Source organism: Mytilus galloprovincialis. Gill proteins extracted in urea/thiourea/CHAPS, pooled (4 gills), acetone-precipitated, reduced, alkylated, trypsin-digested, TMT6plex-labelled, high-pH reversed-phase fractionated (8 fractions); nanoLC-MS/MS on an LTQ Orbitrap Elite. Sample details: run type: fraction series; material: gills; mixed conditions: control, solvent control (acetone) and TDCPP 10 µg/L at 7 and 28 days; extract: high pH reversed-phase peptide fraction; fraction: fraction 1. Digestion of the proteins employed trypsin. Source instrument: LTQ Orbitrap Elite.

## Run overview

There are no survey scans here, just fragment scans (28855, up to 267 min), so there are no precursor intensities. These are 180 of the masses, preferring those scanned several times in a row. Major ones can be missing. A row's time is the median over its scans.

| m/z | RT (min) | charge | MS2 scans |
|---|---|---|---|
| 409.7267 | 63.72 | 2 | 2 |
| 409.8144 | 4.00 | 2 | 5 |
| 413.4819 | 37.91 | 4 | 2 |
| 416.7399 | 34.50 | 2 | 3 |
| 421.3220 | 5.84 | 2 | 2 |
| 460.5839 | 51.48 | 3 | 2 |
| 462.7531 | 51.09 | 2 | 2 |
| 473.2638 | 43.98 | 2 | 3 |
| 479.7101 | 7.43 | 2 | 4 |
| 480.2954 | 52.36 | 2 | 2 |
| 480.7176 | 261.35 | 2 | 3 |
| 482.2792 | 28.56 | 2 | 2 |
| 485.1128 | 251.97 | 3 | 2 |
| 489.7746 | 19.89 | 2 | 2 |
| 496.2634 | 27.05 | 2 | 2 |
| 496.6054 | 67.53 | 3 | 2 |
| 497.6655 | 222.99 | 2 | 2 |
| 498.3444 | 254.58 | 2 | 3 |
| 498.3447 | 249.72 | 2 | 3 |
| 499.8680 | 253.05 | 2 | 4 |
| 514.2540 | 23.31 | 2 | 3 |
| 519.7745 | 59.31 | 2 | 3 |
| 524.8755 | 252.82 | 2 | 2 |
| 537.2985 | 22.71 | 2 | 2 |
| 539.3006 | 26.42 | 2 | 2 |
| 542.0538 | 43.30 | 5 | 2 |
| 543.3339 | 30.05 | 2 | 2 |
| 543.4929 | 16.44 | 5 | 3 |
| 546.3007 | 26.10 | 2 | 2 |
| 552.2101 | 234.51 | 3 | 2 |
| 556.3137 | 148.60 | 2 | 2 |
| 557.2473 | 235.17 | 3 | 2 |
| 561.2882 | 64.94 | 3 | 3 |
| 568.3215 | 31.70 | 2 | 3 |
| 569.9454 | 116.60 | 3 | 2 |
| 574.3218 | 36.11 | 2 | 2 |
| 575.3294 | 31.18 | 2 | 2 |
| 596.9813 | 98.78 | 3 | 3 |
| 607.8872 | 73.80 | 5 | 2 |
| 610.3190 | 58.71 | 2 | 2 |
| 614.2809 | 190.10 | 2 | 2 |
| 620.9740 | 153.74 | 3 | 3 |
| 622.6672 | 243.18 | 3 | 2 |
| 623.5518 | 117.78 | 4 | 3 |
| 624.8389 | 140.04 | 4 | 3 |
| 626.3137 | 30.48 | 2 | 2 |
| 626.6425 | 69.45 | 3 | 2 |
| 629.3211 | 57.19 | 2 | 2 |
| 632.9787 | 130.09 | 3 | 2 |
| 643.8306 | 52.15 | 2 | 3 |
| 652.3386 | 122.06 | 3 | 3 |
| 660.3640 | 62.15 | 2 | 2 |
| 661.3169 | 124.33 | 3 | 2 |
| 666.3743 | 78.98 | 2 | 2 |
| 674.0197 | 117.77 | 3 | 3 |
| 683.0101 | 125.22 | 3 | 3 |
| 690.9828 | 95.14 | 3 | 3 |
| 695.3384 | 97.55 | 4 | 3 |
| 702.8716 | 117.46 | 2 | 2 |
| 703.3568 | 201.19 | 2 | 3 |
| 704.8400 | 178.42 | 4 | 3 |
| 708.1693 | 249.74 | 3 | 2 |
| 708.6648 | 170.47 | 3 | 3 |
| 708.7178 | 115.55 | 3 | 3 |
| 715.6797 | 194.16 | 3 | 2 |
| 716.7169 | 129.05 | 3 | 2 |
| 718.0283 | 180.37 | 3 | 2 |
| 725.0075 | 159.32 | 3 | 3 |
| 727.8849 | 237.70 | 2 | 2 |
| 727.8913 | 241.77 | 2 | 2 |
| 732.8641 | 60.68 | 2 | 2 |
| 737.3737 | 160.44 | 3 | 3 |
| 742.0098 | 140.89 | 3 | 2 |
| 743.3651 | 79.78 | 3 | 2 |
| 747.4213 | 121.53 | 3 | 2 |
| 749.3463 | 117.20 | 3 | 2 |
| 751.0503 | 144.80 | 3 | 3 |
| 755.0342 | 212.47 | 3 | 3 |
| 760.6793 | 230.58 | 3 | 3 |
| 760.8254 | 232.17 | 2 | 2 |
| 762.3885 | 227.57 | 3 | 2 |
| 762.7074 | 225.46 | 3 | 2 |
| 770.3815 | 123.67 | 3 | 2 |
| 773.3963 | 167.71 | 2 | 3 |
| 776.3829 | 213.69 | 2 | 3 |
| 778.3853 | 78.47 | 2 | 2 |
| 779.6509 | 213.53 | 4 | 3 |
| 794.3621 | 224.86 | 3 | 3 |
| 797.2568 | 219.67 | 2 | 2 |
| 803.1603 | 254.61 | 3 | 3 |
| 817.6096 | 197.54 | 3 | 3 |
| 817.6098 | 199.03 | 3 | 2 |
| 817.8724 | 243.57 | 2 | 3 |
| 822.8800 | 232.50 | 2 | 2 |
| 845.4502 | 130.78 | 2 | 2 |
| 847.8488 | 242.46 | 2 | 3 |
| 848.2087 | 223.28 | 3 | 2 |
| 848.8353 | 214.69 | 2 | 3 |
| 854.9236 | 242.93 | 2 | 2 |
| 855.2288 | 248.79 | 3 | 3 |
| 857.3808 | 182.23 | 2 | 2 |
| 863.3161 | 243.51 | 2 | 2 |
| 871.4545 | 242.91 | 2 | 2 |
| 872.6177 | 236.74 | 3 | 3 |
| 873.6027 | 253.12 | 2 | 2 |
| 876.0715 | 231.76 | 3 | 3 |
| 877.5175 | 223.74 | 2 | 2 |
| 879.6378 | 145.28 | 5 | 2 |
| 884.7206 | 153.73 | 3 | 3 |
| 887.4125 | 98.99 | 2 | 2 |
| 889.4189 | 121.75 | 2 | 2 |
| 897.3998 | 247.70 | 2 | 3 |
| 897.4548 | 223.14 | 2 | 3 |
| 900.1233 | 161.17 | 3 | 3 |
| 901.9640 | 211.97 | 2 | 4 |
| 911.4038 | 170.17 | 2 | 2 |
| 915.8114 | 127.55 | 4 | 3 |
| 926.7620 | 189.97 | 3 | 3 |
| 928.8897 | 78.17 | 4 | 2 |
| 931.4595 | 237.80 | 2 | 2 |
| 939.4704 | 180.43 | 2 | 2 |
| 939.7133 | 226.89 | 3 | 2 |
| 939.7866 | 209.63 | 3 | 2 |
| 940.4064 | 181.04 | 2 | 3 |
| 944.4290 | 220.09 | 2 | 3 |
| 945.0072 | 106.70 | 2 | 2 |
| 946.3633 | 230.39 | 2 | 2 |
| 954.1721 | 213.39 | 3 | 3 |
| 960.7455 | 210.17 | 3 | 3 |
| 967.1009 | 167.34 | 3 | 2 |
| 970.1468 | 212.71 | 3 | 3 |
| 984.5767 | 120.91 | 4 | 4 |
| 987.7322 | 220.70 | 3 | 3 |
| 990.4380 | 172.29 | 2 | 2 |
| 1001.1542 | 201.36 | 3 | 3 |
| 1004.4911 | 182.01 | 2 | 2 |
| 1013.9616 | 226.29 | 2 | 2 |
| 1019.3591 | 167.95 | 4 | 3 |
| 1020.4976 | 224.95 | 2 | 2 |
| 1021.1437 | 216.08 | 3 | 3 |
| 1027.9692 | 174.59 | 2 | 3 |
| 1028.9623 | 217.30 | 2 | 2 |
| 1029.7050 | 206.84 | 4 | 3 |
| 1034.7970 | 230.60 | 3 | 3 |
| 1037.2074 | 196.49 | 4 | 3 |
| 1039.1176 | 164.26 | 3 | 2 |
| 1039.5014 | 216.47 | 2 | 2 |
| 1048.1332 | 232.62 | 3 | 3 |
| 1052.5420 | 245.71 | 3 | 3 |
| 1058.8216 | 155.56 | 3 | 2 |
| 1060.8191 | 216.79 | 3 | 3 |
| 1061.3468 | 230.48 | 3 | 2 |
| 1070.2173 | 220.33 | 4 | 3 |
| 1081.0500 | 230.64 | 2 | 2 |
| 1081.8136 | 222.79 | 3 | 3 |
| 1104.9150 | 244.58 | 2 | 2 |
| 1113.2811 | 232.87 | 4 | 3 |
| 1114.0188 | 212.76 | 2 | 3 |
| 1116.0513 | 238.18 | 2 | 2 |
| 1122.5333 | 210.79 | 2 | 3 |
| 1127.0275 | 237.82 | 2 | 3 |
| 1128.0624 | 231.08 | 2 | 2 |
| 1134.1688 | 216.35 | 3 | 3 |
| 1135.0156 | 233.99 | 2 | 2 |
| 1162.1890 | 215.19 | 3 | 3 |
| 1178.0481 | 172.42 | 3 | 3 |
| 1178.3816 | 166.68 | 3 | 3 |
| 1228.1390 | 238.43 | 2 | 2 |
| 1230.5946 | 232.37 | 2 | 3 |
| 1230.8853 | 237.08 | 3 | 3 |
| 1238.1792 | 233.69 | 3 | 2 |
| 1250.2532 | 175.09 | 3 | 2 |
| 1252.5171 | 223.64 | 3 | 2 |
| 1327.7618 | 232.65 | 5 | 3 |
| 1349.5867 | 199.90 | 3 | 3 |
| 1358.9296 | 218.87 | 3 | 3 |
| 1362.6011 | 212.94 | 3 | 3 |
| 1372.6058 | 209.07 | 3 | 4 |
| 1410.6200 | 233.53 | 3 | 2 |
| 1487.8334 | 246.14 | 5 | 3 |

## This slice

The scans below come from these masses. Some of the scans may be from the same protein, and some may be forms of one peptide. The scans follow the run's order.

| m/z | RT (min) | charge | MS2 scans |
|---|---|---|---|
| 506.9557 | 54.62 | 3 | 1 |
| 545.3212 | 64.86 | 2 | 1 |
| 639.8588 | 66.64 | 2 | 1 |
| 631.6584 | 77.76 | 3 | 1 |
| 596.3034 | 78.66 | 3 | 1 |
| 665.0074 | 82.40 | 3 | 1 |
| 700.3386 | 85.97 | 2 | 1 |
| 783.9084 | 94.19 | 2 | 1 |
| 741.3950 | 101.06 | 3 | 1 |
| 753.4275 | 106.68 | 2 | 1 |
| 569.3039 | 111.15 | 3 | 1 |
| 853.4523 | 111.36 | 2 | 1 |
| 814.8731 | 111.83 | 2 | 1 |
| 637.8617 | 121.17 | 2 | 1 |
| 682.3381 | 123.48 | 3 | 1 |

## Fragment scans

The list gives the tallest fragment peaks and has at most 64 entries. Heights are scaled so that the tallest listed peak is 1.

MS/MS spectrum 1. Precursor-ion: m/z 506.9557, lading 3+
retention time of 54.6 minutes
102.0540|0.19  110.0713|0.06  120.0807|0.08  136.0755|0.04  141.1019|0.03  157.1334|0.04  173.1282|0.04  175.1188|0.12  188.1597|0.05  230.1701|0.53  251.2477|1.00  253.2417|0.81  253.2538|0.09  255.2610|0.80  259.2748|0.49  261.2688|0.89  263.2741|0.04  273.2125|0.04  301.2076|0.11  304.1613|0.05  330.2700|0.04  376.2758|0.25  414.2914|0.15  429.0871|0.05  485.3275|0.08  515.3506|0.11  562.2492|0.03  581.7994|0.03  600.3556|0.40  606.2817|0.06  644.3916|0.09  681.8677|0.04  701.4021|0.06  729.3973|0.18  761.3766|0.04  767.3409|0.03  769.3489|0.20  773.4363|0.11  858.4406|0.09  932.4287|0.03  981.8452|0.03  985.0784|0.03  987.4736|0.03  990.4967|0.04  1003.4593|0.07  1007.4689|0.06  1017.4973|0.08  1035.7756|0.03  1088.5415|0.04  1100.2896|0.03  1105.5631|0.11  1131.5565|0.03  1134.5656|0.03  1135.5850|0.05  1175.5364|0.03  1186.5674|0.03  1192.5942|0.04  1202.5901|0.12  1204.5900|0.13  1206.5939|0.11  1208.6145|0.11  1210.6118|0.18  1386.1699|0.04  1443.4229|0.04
Assigned peaks: y1 at 376.28 | y7 at 1105.56 | b1 at 301.21 | b2 at 414.29 | b3 at 485.33 | b4 at 600.36 | b5 at 729.40 | b6 at 858.44 | y2-NH3 at 515.35 | y3-NH3 at 644.39 | y4-NH3 at 773.44 | y6-NH3 at 1017.50 | y7-NH3 at 1088.54 | a1 at 273.21 | a5 at 701.40 | imm. E at 102.05 | cleaved tag at 230.17
Proposed sequence: (tmt)-AIADEEERK(tmt)
Chance of being right: 99%
Lower-ranked matches: none close
Source protein: Dynein heavy chain, axonemal (MGAL_10B063050, A0A8B6DPS1)

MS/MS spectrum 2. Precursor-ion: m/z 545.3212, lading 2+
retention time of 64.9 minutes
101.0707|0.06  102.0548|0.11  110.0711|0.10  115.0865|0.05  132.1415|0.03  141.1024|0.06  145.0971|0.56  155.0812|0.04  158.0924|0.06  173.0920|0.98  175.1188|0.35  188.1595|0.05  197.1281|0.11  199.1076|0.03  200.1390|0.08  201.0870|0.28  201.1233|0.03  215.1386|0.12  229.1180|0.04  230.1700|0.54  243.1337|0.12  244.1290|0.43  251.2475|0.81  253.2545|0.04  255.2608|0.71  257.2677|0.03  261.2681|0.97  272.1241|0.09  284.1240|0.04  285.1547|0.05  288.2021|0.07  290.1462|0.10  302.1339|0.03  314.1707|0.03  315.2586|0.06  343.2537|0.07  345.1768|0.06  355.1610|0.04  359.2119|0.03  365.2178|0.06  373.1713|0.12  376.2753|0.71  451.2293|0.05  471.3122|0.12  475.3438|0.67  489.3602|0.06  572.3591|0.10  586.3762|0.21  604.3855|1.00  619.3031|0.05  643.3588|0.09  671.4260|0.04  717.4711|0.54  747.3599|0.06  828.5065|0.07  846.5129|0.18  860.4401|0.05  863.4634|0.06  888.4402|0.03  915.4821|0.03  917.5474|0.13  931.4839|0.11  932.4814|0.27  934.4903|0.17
Assigned peaks: y1 at 376.28 | y2 at 475.34 | y3 at 604.39 | y4 at 717.47 | y5 at 846.51 | y6 at 917.55 | b2 at 173.09 | b3 at 244.13 | b4 at 373.17 | y3-H2O at 586.38 | y5-H2O at 828.51 | b2-H2O at 155.08 | b4-H2O at 355.16 | a2 at 145.10 | a4 at 345.18 | int. AE at 201.09 | int. EV-CO at 201.12 | int. EI-CO at 215.14 | int. EV at 229.12 | int. EI at 243.13 | int. AAE at 272.12 | int. AEI at 314.17 | imm. E at 102.05 | cleaved tag at 230.17
Proposed sequence: TAAEIEVK(tmt)
Chance of being right: 99%
Lower-ranked matches: none close
Source protein: Dynein heavy chain, axonemal (MGAL_10B063050, A0A8B6DPS1)

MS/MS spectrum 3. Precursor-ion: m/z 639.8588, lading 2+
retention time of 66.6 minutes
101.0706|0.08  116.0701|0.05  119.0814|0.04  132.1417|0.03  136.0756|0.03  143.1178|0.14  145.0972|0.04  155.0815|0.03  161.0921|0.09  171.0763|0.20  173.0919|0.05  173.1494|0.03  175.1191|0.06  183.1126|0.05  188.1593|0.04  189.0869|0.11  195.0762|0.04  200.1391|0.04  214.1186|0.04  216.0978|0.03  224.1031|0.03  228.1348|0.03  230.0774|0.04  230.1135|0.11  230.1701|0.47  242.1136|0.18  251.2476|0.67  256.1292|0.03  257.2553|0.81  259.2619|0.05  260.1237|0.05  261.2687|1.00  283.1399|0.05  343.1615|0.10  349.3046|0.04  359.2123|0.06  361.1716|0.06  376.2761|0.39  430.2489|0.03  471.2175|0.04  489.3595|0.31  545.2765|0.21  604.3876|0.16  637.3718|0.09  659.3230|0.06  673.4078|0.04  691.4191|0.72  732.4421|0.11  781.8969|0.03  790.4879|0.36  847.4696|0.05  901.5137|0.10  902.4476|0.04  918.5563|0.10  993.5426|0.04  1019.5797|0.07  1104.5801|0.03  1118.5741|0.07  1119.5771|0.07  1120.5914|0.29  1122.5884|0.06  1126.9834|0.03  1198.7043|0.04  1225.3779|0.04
Assigned peaks: y1 at 376.28 | y2 at 489.36 | y3 at 604.39 | y4 at 691.42 | y5 at 790.49 | b2 at 189.09 | b3 at 260.12 | b4 at 361.17 | y4-H2O at 673.41 | y6-NH3 at 901.51 | b2-H2O at 171.08 | b3-H2O at 242.11 | b4-H2O at 343.16 | b5-H2O at 471.22 | a2 at 161.09 | imm. Q at 101.07 | cleaved tag at 230.17
Proposed sequence: STATQVSDLK(tmt)
Chance of being right: 99%
Lower-ranked matches: none close
Source protein: a variant or close relative of Dynein heavy chain, axonemal (MGAL_10B063050, A0A8B6DPS1)

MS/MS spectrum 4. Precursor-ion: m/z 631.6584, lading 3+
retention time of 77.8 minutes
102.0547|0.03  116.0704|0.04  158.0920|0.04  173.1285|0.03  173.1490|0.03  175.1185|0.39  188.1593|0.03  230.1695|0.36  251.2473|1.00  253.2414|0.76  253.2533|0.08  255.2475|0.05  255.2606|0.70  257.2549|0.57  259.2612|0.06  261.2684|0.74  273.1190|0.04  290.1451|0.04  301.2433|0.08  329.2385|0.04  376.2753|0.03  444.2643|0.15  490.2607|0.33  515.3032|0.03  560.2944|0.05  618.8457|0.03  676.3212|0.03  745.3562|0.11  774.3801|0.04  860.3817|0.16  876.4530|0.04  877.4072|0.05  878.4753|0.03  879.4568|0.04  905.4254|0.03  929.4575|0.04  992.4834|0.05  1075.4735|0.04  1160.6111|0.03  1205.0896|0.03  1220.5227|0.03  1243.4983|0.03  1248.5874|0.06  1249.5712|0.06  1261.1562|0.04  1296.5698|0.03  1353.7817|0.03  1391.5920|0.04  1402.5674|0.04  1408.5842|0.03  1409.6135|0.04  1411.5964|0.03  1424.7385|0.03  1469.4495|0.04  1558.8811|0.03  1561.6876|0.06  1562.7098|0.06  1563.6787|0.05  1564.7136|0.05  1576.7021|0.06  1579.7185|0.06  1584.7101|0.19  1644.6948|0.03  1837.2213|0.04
Assigned peaks: y1 at 175.12 | y2 at 290.15 | y4 at 490.26 | y6 at 676.32 | y12 at 1564.71 | b1 at 329.24 | b2 at 444.26 | b3 at 515.30 | b5 at 745.36 | b6 at 860.38 | y1-NH3 at 158.09 | y2-NH3 at 273.12 | a1 at 301.24 | cleaved tag at 230.17
Proposed sequence: (tmt)-VDADDDK(tmt)ADSIDR
Chance of being right: 99%
Lower-ranked matches: none close
Source protein: Dynein heavy chain, axonemal (MGAL_10B063050, A0A8B6DPS1)

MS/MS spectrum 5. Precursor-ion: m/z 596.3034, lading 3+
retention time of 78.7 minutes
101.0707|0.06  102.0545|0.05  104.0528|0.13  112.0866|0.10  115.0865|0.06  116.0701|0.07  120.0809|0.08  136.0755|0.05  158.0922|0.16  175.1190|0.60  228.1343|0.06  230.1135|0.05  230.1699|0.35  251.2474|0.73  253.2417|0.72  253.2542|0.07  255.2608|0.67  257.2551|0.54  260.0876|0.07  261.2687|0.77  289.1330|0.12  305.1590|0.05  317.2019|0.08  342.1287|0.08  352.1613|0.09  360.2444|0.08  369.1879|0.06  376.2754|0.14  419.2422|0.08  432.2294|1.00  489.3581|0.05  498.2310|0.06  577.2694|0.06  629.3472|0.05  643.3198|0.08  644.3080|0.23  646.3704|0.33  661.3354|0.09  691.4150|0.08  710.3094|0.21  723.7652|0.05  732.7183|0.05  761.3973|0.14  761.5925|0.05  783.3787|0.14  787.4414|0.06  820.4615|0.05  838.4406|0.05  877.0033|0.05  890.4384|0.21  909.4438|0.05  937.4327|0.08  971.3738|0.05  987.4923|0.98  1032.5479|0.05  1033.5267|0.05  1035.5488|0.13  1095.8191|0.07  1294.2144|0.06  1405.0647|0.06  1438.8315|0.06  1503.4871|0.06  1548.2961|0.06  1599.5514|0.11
Assigned peaks: y1 at 175.12 | y3 at 419.24 | y5 at 646.37 | y6 at 761.40 | y7 at 890.44 | y8 at 987.49 | b1 at 317.20 | b2 at 432.23 | b4 at 644.31 | y1-NH3 at 158.09 | y2-NH3 at 289.13 | y5-NH3 at 629.35 | b5-NH3 at 783.38 | int. PED at 342.13 | int. PDR at 369.19 | int. DRPE at 498.23 | int. PDRPED at 710.31 | imm. Q at 101.07 | imm. E at 102.05 | imm. M at 104.05 | imm. R-NH3 at 112.09 | cleaved tag at 230.17
Proposed sequence: (tmt)-SDPDRPEDQVLMR
Chance of being right: 99%
Lower-ranked matches: none close
Source protein: Dynein heavy chain, axonemal (MGAL_10B063050, A0A8B6DPS1)

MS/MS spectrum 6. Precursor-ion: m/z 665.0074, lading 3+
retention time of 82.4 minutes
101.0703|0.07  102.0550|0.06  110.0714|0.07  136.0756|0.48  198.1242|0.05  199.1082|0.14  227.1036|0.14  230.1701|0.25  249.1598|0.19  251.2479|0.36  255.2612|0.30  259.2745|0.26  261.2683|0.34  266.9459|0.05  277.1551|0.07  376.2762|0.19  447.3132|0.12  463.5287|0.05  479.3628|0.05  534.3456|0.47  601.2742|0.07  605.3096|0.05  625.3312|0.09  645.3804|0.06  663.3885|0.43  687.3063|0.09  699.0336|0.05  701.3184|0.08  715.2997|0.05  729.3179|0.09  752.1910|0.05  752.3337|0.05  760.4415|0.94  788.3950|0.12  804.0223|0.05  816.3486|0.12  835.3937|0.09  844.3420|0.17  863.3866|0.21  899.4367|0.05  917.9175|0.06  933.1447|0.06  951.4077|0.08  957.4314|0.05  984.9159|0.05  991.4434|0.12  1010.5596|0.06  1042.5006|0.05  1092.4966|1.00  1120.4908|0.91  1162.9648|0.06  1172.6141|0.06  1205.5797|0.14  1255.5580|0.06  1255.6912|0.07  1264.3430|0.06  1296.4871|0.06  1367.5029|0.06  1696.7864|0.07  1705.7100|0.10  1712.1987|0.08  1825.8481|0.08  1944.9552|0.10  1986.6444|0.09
Assigned peaks: y1 at 376.28 | y2 at 447.31 | y3 at 534.35 | y4 at 663.39 | y5 at 760.44 | b2 at 277.16 | b5 at 605.31 | b7 at 863.39 | b8 at 991.44 | b9 at 1120.49 | y4-H2O at 645.38 | a2 at 249.16 | a7 at 835.39 | a9 at 1092.50 | int. PE-CO at 199.11 | int. PE at 227.10 | imm. Q at 101.07 | imm. E at 102.06 | imm. Y at 136.08 | cleaved tag at 230.17
Proposed sequence: YLDGREEQEIPESAK(tmt)
Chance of being right: 99%
Lower-ranked matches: none close
Source protein: Dynein heavy chain, axonemal (MGAL_10B063050, A0A8B6DPS1)

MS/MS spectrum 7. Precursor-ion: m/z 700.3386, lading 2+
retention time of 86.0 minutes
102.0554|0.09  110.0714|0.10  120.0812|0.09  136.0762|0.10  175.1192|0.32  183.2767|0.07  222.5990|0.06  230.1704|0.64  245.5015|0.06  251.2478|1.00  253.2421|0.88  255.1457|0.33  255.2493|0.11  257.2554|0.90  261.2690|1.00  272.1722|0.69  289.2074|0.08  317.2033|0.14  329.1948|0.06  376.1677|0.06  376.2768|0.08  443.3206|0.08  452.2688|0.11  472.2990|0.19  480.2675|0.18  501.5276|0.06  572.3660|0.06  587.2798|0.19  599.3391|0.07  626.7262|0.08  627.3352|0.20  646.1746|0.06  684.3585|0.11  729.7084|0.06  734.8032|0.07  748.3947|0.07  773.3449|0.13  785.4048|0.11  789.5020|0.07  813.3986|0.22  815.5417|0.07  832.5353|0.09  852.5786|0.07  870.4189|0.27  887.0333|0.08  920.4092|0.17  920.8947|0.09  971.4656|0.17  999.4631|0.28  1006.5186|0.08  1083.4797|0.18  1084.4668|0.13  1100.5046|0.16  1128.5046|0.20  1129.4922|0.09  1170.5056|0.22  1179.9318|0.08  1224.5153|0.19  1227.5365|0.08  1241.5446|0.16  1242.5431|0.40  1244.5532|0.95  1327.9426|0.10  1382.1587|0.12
Assigned peaks: y1 at 175.12 | y2 at 272.17 | y5 at 587.28 | y7 at 773.34 | y8 at 920.41 | y9 at 1083.48 | b1 at 317.20 | b2 at 480.27 | b3 at 627.34 | b4 at 684.36 | b5 at 813.40 | b6 at 870.42 | b7 at 999.46 | b8 at 1128.50 | y2-NH3 at 255.15 | a1 at 289.21 | a2 at 452.27 | a3 at 599.34 | a5 at 785.40 | a7 at 971.47 | a8 at 1100.50 | imm. E at 102.06 | imm. F at 120.08 | imm. Y at 136.08 | cleaved tag at 230.17
Proposed sequence: (tmt)-SYFGEGEEPR
Chance of being right: 99%
Lower-ranked matches: none close
Source protein: Dynein heavy chain, axonemal (MGAL_10B063050, A0A8B6DPS1)

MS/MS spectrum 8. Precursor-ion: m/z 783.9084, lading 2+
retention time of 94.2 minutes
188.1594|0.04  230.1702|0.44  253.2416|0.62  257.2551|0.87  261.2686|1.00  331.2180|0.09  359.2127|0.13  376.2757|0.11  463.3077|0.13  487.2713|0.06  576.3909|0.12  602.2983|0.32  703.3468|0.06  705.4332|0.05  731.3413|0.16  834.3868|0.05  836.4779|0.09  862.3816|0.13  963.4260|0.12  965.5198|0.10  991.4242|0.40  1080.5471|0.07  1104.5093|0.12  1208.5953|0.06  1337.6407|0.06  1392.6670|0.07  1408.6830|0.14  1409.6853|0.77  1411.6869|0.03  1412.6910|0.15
Assigned peaks: y1 at 376.28 | y2 at 463.31 | y3 at 576.39 | y4 at 705.43 | y8 at 1208.60 | b1 at 359.21 | b5 at 862.38 | b6 at 991.42 | b7 at 1104.51 | a1 at 331.22 | a5 at 834.39 | a6 at 963.43 | cleaved tag at 230.17
Proposed sequence: (tmt)-ENMEEEISK(tmt)
Chance of being right: 75%
Lower-ranked matches: (tmt)-ENEMEEISK(tmt) - 25%
Source protein: KRAB domain-containing zinc finger protein (MGAL_10B019228, A0A8B6H9T6), if the peptide is right

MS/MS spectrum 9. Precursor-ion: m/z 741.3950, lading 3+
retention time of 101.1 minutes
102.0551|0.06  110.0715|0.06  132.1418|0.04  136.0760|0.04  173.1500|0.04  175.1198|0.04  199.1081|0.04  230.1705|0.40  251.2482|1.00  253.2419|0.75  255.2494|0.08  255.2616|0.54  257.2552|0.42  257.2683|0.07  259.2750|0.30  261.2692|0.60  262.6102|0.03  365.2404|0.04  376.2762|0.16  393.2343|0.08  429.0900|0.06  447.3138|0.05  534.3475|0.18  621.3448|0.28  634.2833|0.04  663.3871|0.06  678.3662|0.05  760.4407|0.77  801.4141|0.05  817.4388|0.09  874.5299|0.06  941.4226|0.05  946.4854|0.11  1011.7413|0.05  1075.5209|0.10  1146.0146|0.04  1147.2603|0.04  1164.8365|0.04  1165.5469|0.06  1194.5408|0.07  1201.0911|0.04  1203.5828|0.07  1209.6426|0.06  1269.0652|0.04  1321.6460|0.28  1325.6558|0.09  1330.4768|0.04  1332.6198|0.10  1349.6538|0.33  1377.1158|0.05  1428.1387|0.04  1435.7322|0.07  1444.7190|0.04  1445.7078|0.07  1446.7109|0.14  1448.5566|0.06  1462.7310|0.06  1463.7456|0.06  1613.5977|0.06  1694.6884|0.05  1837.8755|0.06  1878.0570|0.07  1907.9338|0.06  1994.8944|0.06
Relative to scan 6, the neutral mass is about 229.16 Da heavier. Recurring here: that scan's y1, y2, y3, y4 and y5. Shifted by that mass: scan 6's b9 to 1349.65.
Assigned peaks: y1 at 376.28 | y2 at 447.31 | y3 at 534.35 | y4 at 663.39 | y5 at 760.44 | y12 2+ at 801.41 | b1 at 393.23 | b3 at 621.34 | b4 at 678.37 | b9 at 1349.65 | b10 at 1462.73 | b5-NH3 at 817.44 | b6-NH3 at 946.49 | b7-NH3 at 1075.52 | b8-NH3 at 1203.58 | b9-NH3 at 1332.62 | b10-H2O at 1444.72 | b10-NH3 at 1445.71 | a1 at 365.24 | imm. E at 102.06 | imm. Y at 136.08 | cleaved tag at 230.17 | b10 M+1 at 1463.75
Proposed sequence: (tmt)-YLDGREEQEIPESAK(tmt)
Chance of being right: 99%
Lower-ranked matches: none close
Source protein: Dynein heavy chain, axonemal (MGAL_10B063050, A0A8B6DPS1)

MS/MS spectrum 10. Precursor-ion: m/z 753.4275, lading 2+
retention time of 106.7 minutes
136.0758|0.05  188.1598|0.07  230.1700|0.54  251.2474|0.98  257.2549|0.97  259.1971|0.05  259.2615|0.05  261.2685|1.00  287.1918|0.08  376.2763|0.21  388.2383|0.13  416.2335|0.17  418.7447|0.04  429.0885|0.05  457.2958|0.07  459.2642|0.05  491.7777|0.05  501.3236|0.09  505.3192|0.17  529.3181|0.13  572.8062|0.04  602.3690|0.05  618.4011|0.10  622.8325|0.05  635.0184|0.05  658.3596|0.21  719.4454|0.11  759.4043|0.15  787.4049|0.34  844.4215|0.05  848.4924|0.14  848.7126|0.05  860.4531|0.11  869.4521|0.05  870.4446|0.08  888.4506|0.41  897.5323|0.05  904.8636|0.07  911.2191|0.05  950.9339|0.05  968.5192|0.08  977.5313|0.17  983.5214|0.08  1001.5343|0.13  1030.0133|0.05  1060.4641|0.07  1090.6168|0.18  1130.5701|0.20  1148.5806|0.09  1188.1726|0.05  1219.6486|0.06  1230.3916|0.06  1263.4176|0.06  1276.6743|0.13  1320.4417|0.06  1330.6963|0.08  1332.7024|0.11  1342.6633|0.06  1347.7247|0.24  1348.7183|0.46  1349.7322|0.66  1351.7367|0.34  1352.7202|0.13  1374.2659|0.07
Assigned peaks: y1 at 376.28 | y2 at 505.32 | y3 at 618.40 | y4 at 719.45 | y5 at 848.49 | y6 at 977.53 | y7 at 1090.62 | y8 at 1219.65 | b1 at 287.19 | b2 at 416.23 | b3 at 529.32 | b4 at 658.36 | b5 at 787.40 | b6 at 888.45 | b7 at 1001.53 | b8 at 1130.57 | b6-H2O at 870.44 | b7-H2O at 983.52 | a1 at 259.20 | a2 at 388.24 | a3 at 501.32 | a5 at 759.40 | a6 at 860.45 | cleaved tag at 230.17
Proposed sequence: (tmt)-GELEETIEK(tmt)
Chance of being right: 99%
Lower-ranked matches: none close
Source protein: a variant or close relative of Dynein heavy chain, axonemal (MGAL_10B063050, A0A8B6DPS1)

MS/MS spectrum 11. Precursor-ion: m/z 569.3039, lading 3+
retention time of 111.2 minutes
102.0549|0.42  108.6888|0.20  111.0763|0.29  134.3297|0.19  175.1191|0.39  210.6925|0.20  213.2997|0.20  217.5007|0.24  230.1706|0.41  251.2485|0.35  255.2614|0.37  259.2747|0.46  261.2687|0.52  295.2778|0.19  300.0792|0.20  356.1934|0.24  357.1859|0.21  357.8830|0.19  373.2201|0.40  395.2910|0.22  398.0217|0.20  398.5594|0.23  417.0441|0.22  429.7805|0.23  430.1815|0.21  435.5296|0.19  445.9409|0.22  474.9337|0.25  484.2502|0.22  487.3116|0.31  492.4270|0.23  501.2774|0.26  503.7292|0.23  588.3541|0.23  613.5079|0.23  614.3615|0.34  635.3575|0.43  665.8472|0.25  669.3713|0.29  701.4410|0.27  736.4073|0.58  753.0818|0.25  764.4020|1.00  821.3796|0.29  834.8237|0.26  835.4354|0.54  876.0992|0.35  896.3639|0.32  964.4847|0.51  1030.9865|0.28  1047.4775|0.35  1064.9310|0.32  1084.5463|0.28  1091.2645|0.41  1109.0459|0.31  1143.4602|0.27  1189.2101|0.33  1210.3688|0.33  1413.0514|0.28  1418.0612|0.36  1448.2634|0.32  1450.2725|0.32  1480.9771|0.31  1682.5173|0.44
Assigned peaks: y1 at 175.12 | y3 at 373.22 | y4 at 501.28 | y5 at 614.36 | b3 at 635.36 | b4 at 764.40 | b5 at 835.44 | b6 at 964.48 | y3-NH3 at 356.19 | y4-NH3 at 484.25 | a4 at 736.41 | imm. E at 102.05 | cleaved tag at 230.17
Proposed sequence: (tmt)-IYEEAEQIQPTR
Chance of being right: 99%
Lower-ranked matches: none close
Source protein: a variant or close relative of Dynein heavy chain, axonemal (MGAL_10B063050, A0A8B6DPS1)

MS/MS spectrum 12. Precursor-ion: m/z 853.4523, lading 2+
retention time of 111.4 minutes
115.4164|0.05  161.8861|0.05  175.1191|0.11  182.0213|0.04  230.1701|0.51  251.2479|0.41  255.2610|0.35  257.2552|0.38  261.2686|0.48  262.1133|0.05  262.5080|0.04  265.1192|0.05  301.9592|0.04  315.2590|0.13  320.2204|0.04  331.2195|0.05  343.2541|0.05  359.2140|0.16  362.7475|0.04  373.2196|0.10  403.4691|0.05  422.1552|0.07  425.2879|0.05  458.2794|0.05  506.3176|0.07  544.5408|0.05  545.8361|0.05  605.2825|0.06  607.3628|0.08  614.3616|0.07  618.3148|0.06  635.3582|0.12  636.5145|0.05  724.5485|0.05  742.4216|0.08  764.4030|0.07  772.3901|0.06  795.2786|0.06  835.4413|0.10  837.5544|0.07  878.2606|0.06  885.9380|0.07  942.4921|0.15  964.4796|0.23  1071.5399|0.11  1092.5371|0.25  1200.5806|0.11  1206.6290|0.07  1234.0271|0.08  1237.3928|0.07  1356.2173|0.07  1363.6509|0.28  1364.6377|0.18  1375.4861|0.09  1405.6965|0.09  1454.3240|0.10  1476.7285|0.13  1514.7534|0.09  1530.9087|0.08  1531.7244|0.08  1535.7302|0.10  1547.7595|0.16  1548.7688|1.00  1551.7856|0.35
Same neutral mass as scan 11, in a different charge state and at about the same time. Recurring here: that scan's b3, b4, b5, b6, y1, y3 and y5.
Assigned peaks: y1 at 175.12 | y3 at 373.22 | y5 at 614.36 | y6 at 742.42 | y8 at 942.49 | y9 at 1071.54 | y10 at 1200.58 | y11 at 1363.65 | b1 at 343.25 | b2 at 506.32 | b3 at 635.36 | b4 at 764.40 | b5 at 835.44 | b6 at 964.48 | b7 at 1092.54 | b11-NH3 at 1514.75 | a1 at 315.26 | a3 at 607.36 | int. YEE at 422.16 | cleaved tag at 230.17
Proposed sequence: (tmt)-IYEEAEQIQPTR
Chance of being right: 99%
Lower-ranked matches: none close
Source protein: a variant or close relative of Dynein heavy chain, axonemal (MGAL_10B063050, A0A8B6DPS1)

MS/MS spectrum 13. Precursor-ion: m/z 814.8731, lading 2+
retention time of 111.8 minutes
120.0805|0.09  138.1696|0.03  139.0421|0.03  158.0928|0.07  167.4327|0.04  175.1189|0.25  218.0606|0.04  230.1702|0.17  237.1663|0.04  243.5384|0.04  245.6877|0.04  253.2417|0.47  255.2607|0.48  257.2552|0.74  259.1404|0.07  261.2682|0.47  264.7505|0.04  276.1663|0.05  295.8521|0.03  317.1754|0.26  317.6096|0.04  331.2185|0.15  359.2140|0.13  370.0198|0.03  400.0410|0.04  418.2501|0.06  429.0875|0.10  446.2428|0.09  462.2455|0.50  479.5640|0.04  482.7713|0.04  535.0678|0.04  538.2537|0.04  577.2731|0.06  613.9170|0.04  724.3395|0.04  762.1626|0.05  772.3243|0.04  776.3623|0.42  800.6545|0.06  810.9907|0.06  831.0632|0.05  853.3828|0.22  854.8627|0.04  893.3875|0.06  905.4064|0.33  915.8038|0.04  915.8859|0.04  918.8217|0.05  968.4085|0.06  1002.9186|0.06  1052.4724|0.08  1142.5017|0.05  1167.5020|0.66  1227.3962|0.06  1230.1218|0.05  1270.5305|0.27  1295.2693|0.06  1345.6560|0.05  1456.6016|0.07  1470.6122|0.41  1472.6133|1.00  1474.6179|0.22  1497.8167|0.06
Assigned peaks: y1 at 175.12 | y2 at 276.17 | y3 at 462.25 | y4 at 577.27 | y5 at 724.34 | y6 at 853.38 | y7 at 968.41 | y10 at 1270.53 | b1 at 359.21 | b2 at 446.24 | b5 at 776.36 | b6 at 905.41 | b7 at 1052.47 | b8 at 1167.50 | y1-NH3 at 158.09 | y2-NH3 at 259.14 | a1 at 331.22 | a2 at 418.25 | imm. F at 120.08 | cleaved tag at 230.17
Proposed sequence: (tmt)-ESSQDEFDWTR
Chance of being right: 99%
Lower-ranked matches: none close
Source protein: Uncharacterized protein (MGAL_10B032120, A0A8B6CYA5)

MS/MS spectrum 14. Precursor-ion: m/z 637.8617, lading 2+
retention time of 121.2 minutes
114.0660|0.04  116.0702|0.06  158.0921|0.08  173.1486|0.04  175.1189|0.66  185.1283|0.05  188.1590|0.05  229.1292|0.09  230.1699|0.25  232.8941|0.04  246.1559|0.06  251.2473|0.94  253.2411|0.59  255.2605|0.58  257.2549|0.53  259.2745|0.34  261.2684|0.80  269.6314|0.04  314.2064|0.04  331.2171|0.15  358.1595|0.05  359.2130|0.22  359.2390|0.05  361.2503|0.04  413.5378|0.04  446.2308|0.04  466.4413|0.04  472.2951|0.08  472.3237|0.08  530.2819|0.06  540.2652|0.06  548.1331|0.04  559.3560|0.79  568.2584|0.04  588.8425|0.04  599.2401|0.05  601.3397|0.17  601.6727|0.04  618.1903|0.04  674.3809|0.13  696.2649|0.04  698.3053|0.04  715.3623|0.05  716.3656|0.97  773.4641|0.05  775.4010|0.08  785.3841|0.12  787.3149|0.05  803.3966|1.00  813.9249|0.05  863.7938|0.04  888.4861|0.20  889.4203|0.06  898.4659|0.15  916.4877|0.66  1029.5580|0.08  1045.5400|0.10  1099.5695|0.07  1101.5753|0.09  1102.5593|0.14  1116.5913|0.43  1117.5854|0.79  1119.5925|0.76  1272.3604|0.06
Assigned peaks: y1 at 175.12 | y2 at 246.16 | y3 at 359.24 | y4 at 472.32 | y5 at 559.36 | y6 at 674.38 | b1 at 359.21 | b2 at 472.30 | b3 at 601.34 | b4 at 716.37 | b5 at 803.40 | b6 at 916.49 | b7 at 1029.56 | y1-NH3 at 158.09 | y2-NH3 at 229.13 | b5-H2O at 785.38 | b6-H2O at 898.47 | a1 at 331.22 | a5 at 775.40 | a6 at 888.49 | int. LA at 185.13 | int. SLL at 314.21 | int. LED at 358.16 | cleaved tag at 230.17
Proposed sequence: (tmt)-ELEDSLLAR
Chance of being right: 99%
Lower-ranked matches: none close
Source protein: Dynein heavy chain, axonemal (MGAL_10B063050, A0A8B6DPS1)

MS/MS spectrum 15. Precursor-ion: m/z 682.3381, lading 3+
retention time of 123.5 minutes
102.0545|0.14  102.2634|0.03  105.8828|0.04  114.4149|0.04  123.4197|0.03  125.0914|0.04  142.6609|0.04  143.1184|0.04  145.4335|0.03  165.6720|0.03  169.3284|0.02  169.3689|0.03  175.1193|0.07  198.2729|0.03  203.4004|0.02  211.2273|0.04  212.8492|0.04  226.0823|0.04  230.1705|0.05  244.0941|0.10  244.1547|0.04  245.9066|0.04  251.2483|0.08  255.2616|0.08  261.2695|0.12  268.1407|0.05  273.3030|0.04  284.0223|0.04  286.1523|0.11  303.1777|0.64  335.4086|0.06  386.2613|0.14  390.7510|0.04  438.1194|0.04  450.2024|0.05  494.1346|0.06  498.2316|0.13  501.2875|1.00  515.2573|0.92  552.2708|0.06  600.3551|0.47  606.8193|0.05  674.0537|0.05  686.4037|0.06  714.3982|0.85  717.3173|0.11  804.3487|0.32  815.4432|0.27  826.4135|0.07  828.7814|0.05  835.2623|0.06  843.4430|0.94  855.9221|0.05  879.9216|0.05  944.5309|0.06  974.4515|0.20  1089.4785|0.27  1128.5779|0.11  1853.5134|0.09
Assigned peaks: y1 at 175.12 | y2 at 303.18 | y4 at 515.26 | y6 at 717.32 | y7 at 804.35 | y9 at 974.45 | y10 at 1089.48 | b2 at 386.26 | b3 at 501.29 | b4 at 600.36 | b5 at 714.40 | b6 at 843.44 | b9 at 1128.58 | y2-NH3 at 286.15 | y4-NH3 at 498.23 | b6-NH3 at 826.41 | a5 at 686.40 | a6 at 815.44 | int. NE-H2O at 226.08 | int. NE at 244.09 | imm. E at 102.05 | cleaved tag at 230.17
Proposed sequence: (tmt)-GVDVNELN(deam)GISSDPDQR
Chance of being right: 99%
Lower-ranked matches: none close
Source protein: VWFA domain-containing protein (MGAL_10B052808, A0A8B6CB10)

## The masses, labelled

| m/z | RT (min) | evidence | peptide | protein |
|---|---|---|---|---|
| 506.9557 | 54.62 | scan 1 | (tmt)-AIADEEERK(tmt) | Dynein heavy chain, axonemal (A0A8B6DPS1) |
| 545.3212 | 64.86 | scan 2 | TAAEIEVK(tmt) | Dynein heavy chain, axonemal (A0A8B6DPS1) |
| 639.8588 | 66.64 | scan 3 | STATQVSDLK(tmt) | a variant or close relative of Dynein heavy chain, axonemal (A0A8B6DPS1) |
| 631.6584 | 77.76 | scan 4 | (tmt)-VDADDDK(tmt)ADSIDR | Dynein heavy chain, axonemal (A0A8B6DPS1) |
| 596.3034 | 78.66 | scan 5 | (tmt)-SDPDRPEDQVLMR | Dynein heavy chain, axonemal (A0A8B6DPS1) |
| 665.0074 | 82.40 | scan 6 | YLDGREEQEIPESAK(tmt) | Dynein heavy chain, axonemal (A0A8B6DPS1) |
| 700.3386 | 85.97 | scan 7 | (tmt)-SYFGEGEEPR | Dynein heavy chain, axonemal (A0A8B6DPS1) |
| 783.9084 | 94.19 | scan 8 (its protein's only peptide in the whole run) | (tmt)-ENMEEEISK(tmt) (uncertain) | KRAB domain-containing zinc finger protein (A0A8B6H9T6), if the peptide is right (rests on one peptide) |
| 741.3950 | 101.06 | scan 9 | (tmt)-YLDGREEQEIPESAK(tmt) | Dynein heavy chain, axonemal (A0A8B6DPS1) |
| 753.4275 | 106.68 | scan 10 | (tmt)-GELEETIEK(tmt) | a variant or close relative of Dynein heavy chain, axonemal (A0A8B6DPS1) |
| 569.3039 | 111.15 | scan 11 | (tmt)-IYEEAEQIQPTR | a variant or close relative of Dynein heavy chain, axonemal (A0A8B6DPS1) |
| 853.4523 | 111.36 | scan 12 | (tmt)-IYEEAEQIQPTR | a variant or close relative of Dynein heavy chain, axonemal (A0A8B6DPS1) |
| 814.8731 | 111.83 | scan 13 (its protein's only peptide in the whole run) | (tmt)-ESSQDEFDWTR | Uncharacterized protein (A0A8B6CYA5) (rests on one peptide) |
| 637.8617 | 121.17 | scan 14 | (tmt)-ELEDSLLAR | Dynein heavy chain, axonemal (A0A8B6DPS1) |
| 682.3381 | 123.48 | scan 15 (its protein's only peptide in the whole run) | (tmt)-GVDVNELN(deam)GISSDPDQR | VWFA domain-containing protein (A0A8B6CB10) (rests on one peptide) |

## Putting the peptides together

- Scans 1, 2, 3, 4, 5, 6, 7, 9, 10, 11, 12 and 14: 10 peptides of Dynein heavy chain, axonemal (MGAL_10B063050, A0A8B6DPS1) or of its close relatives.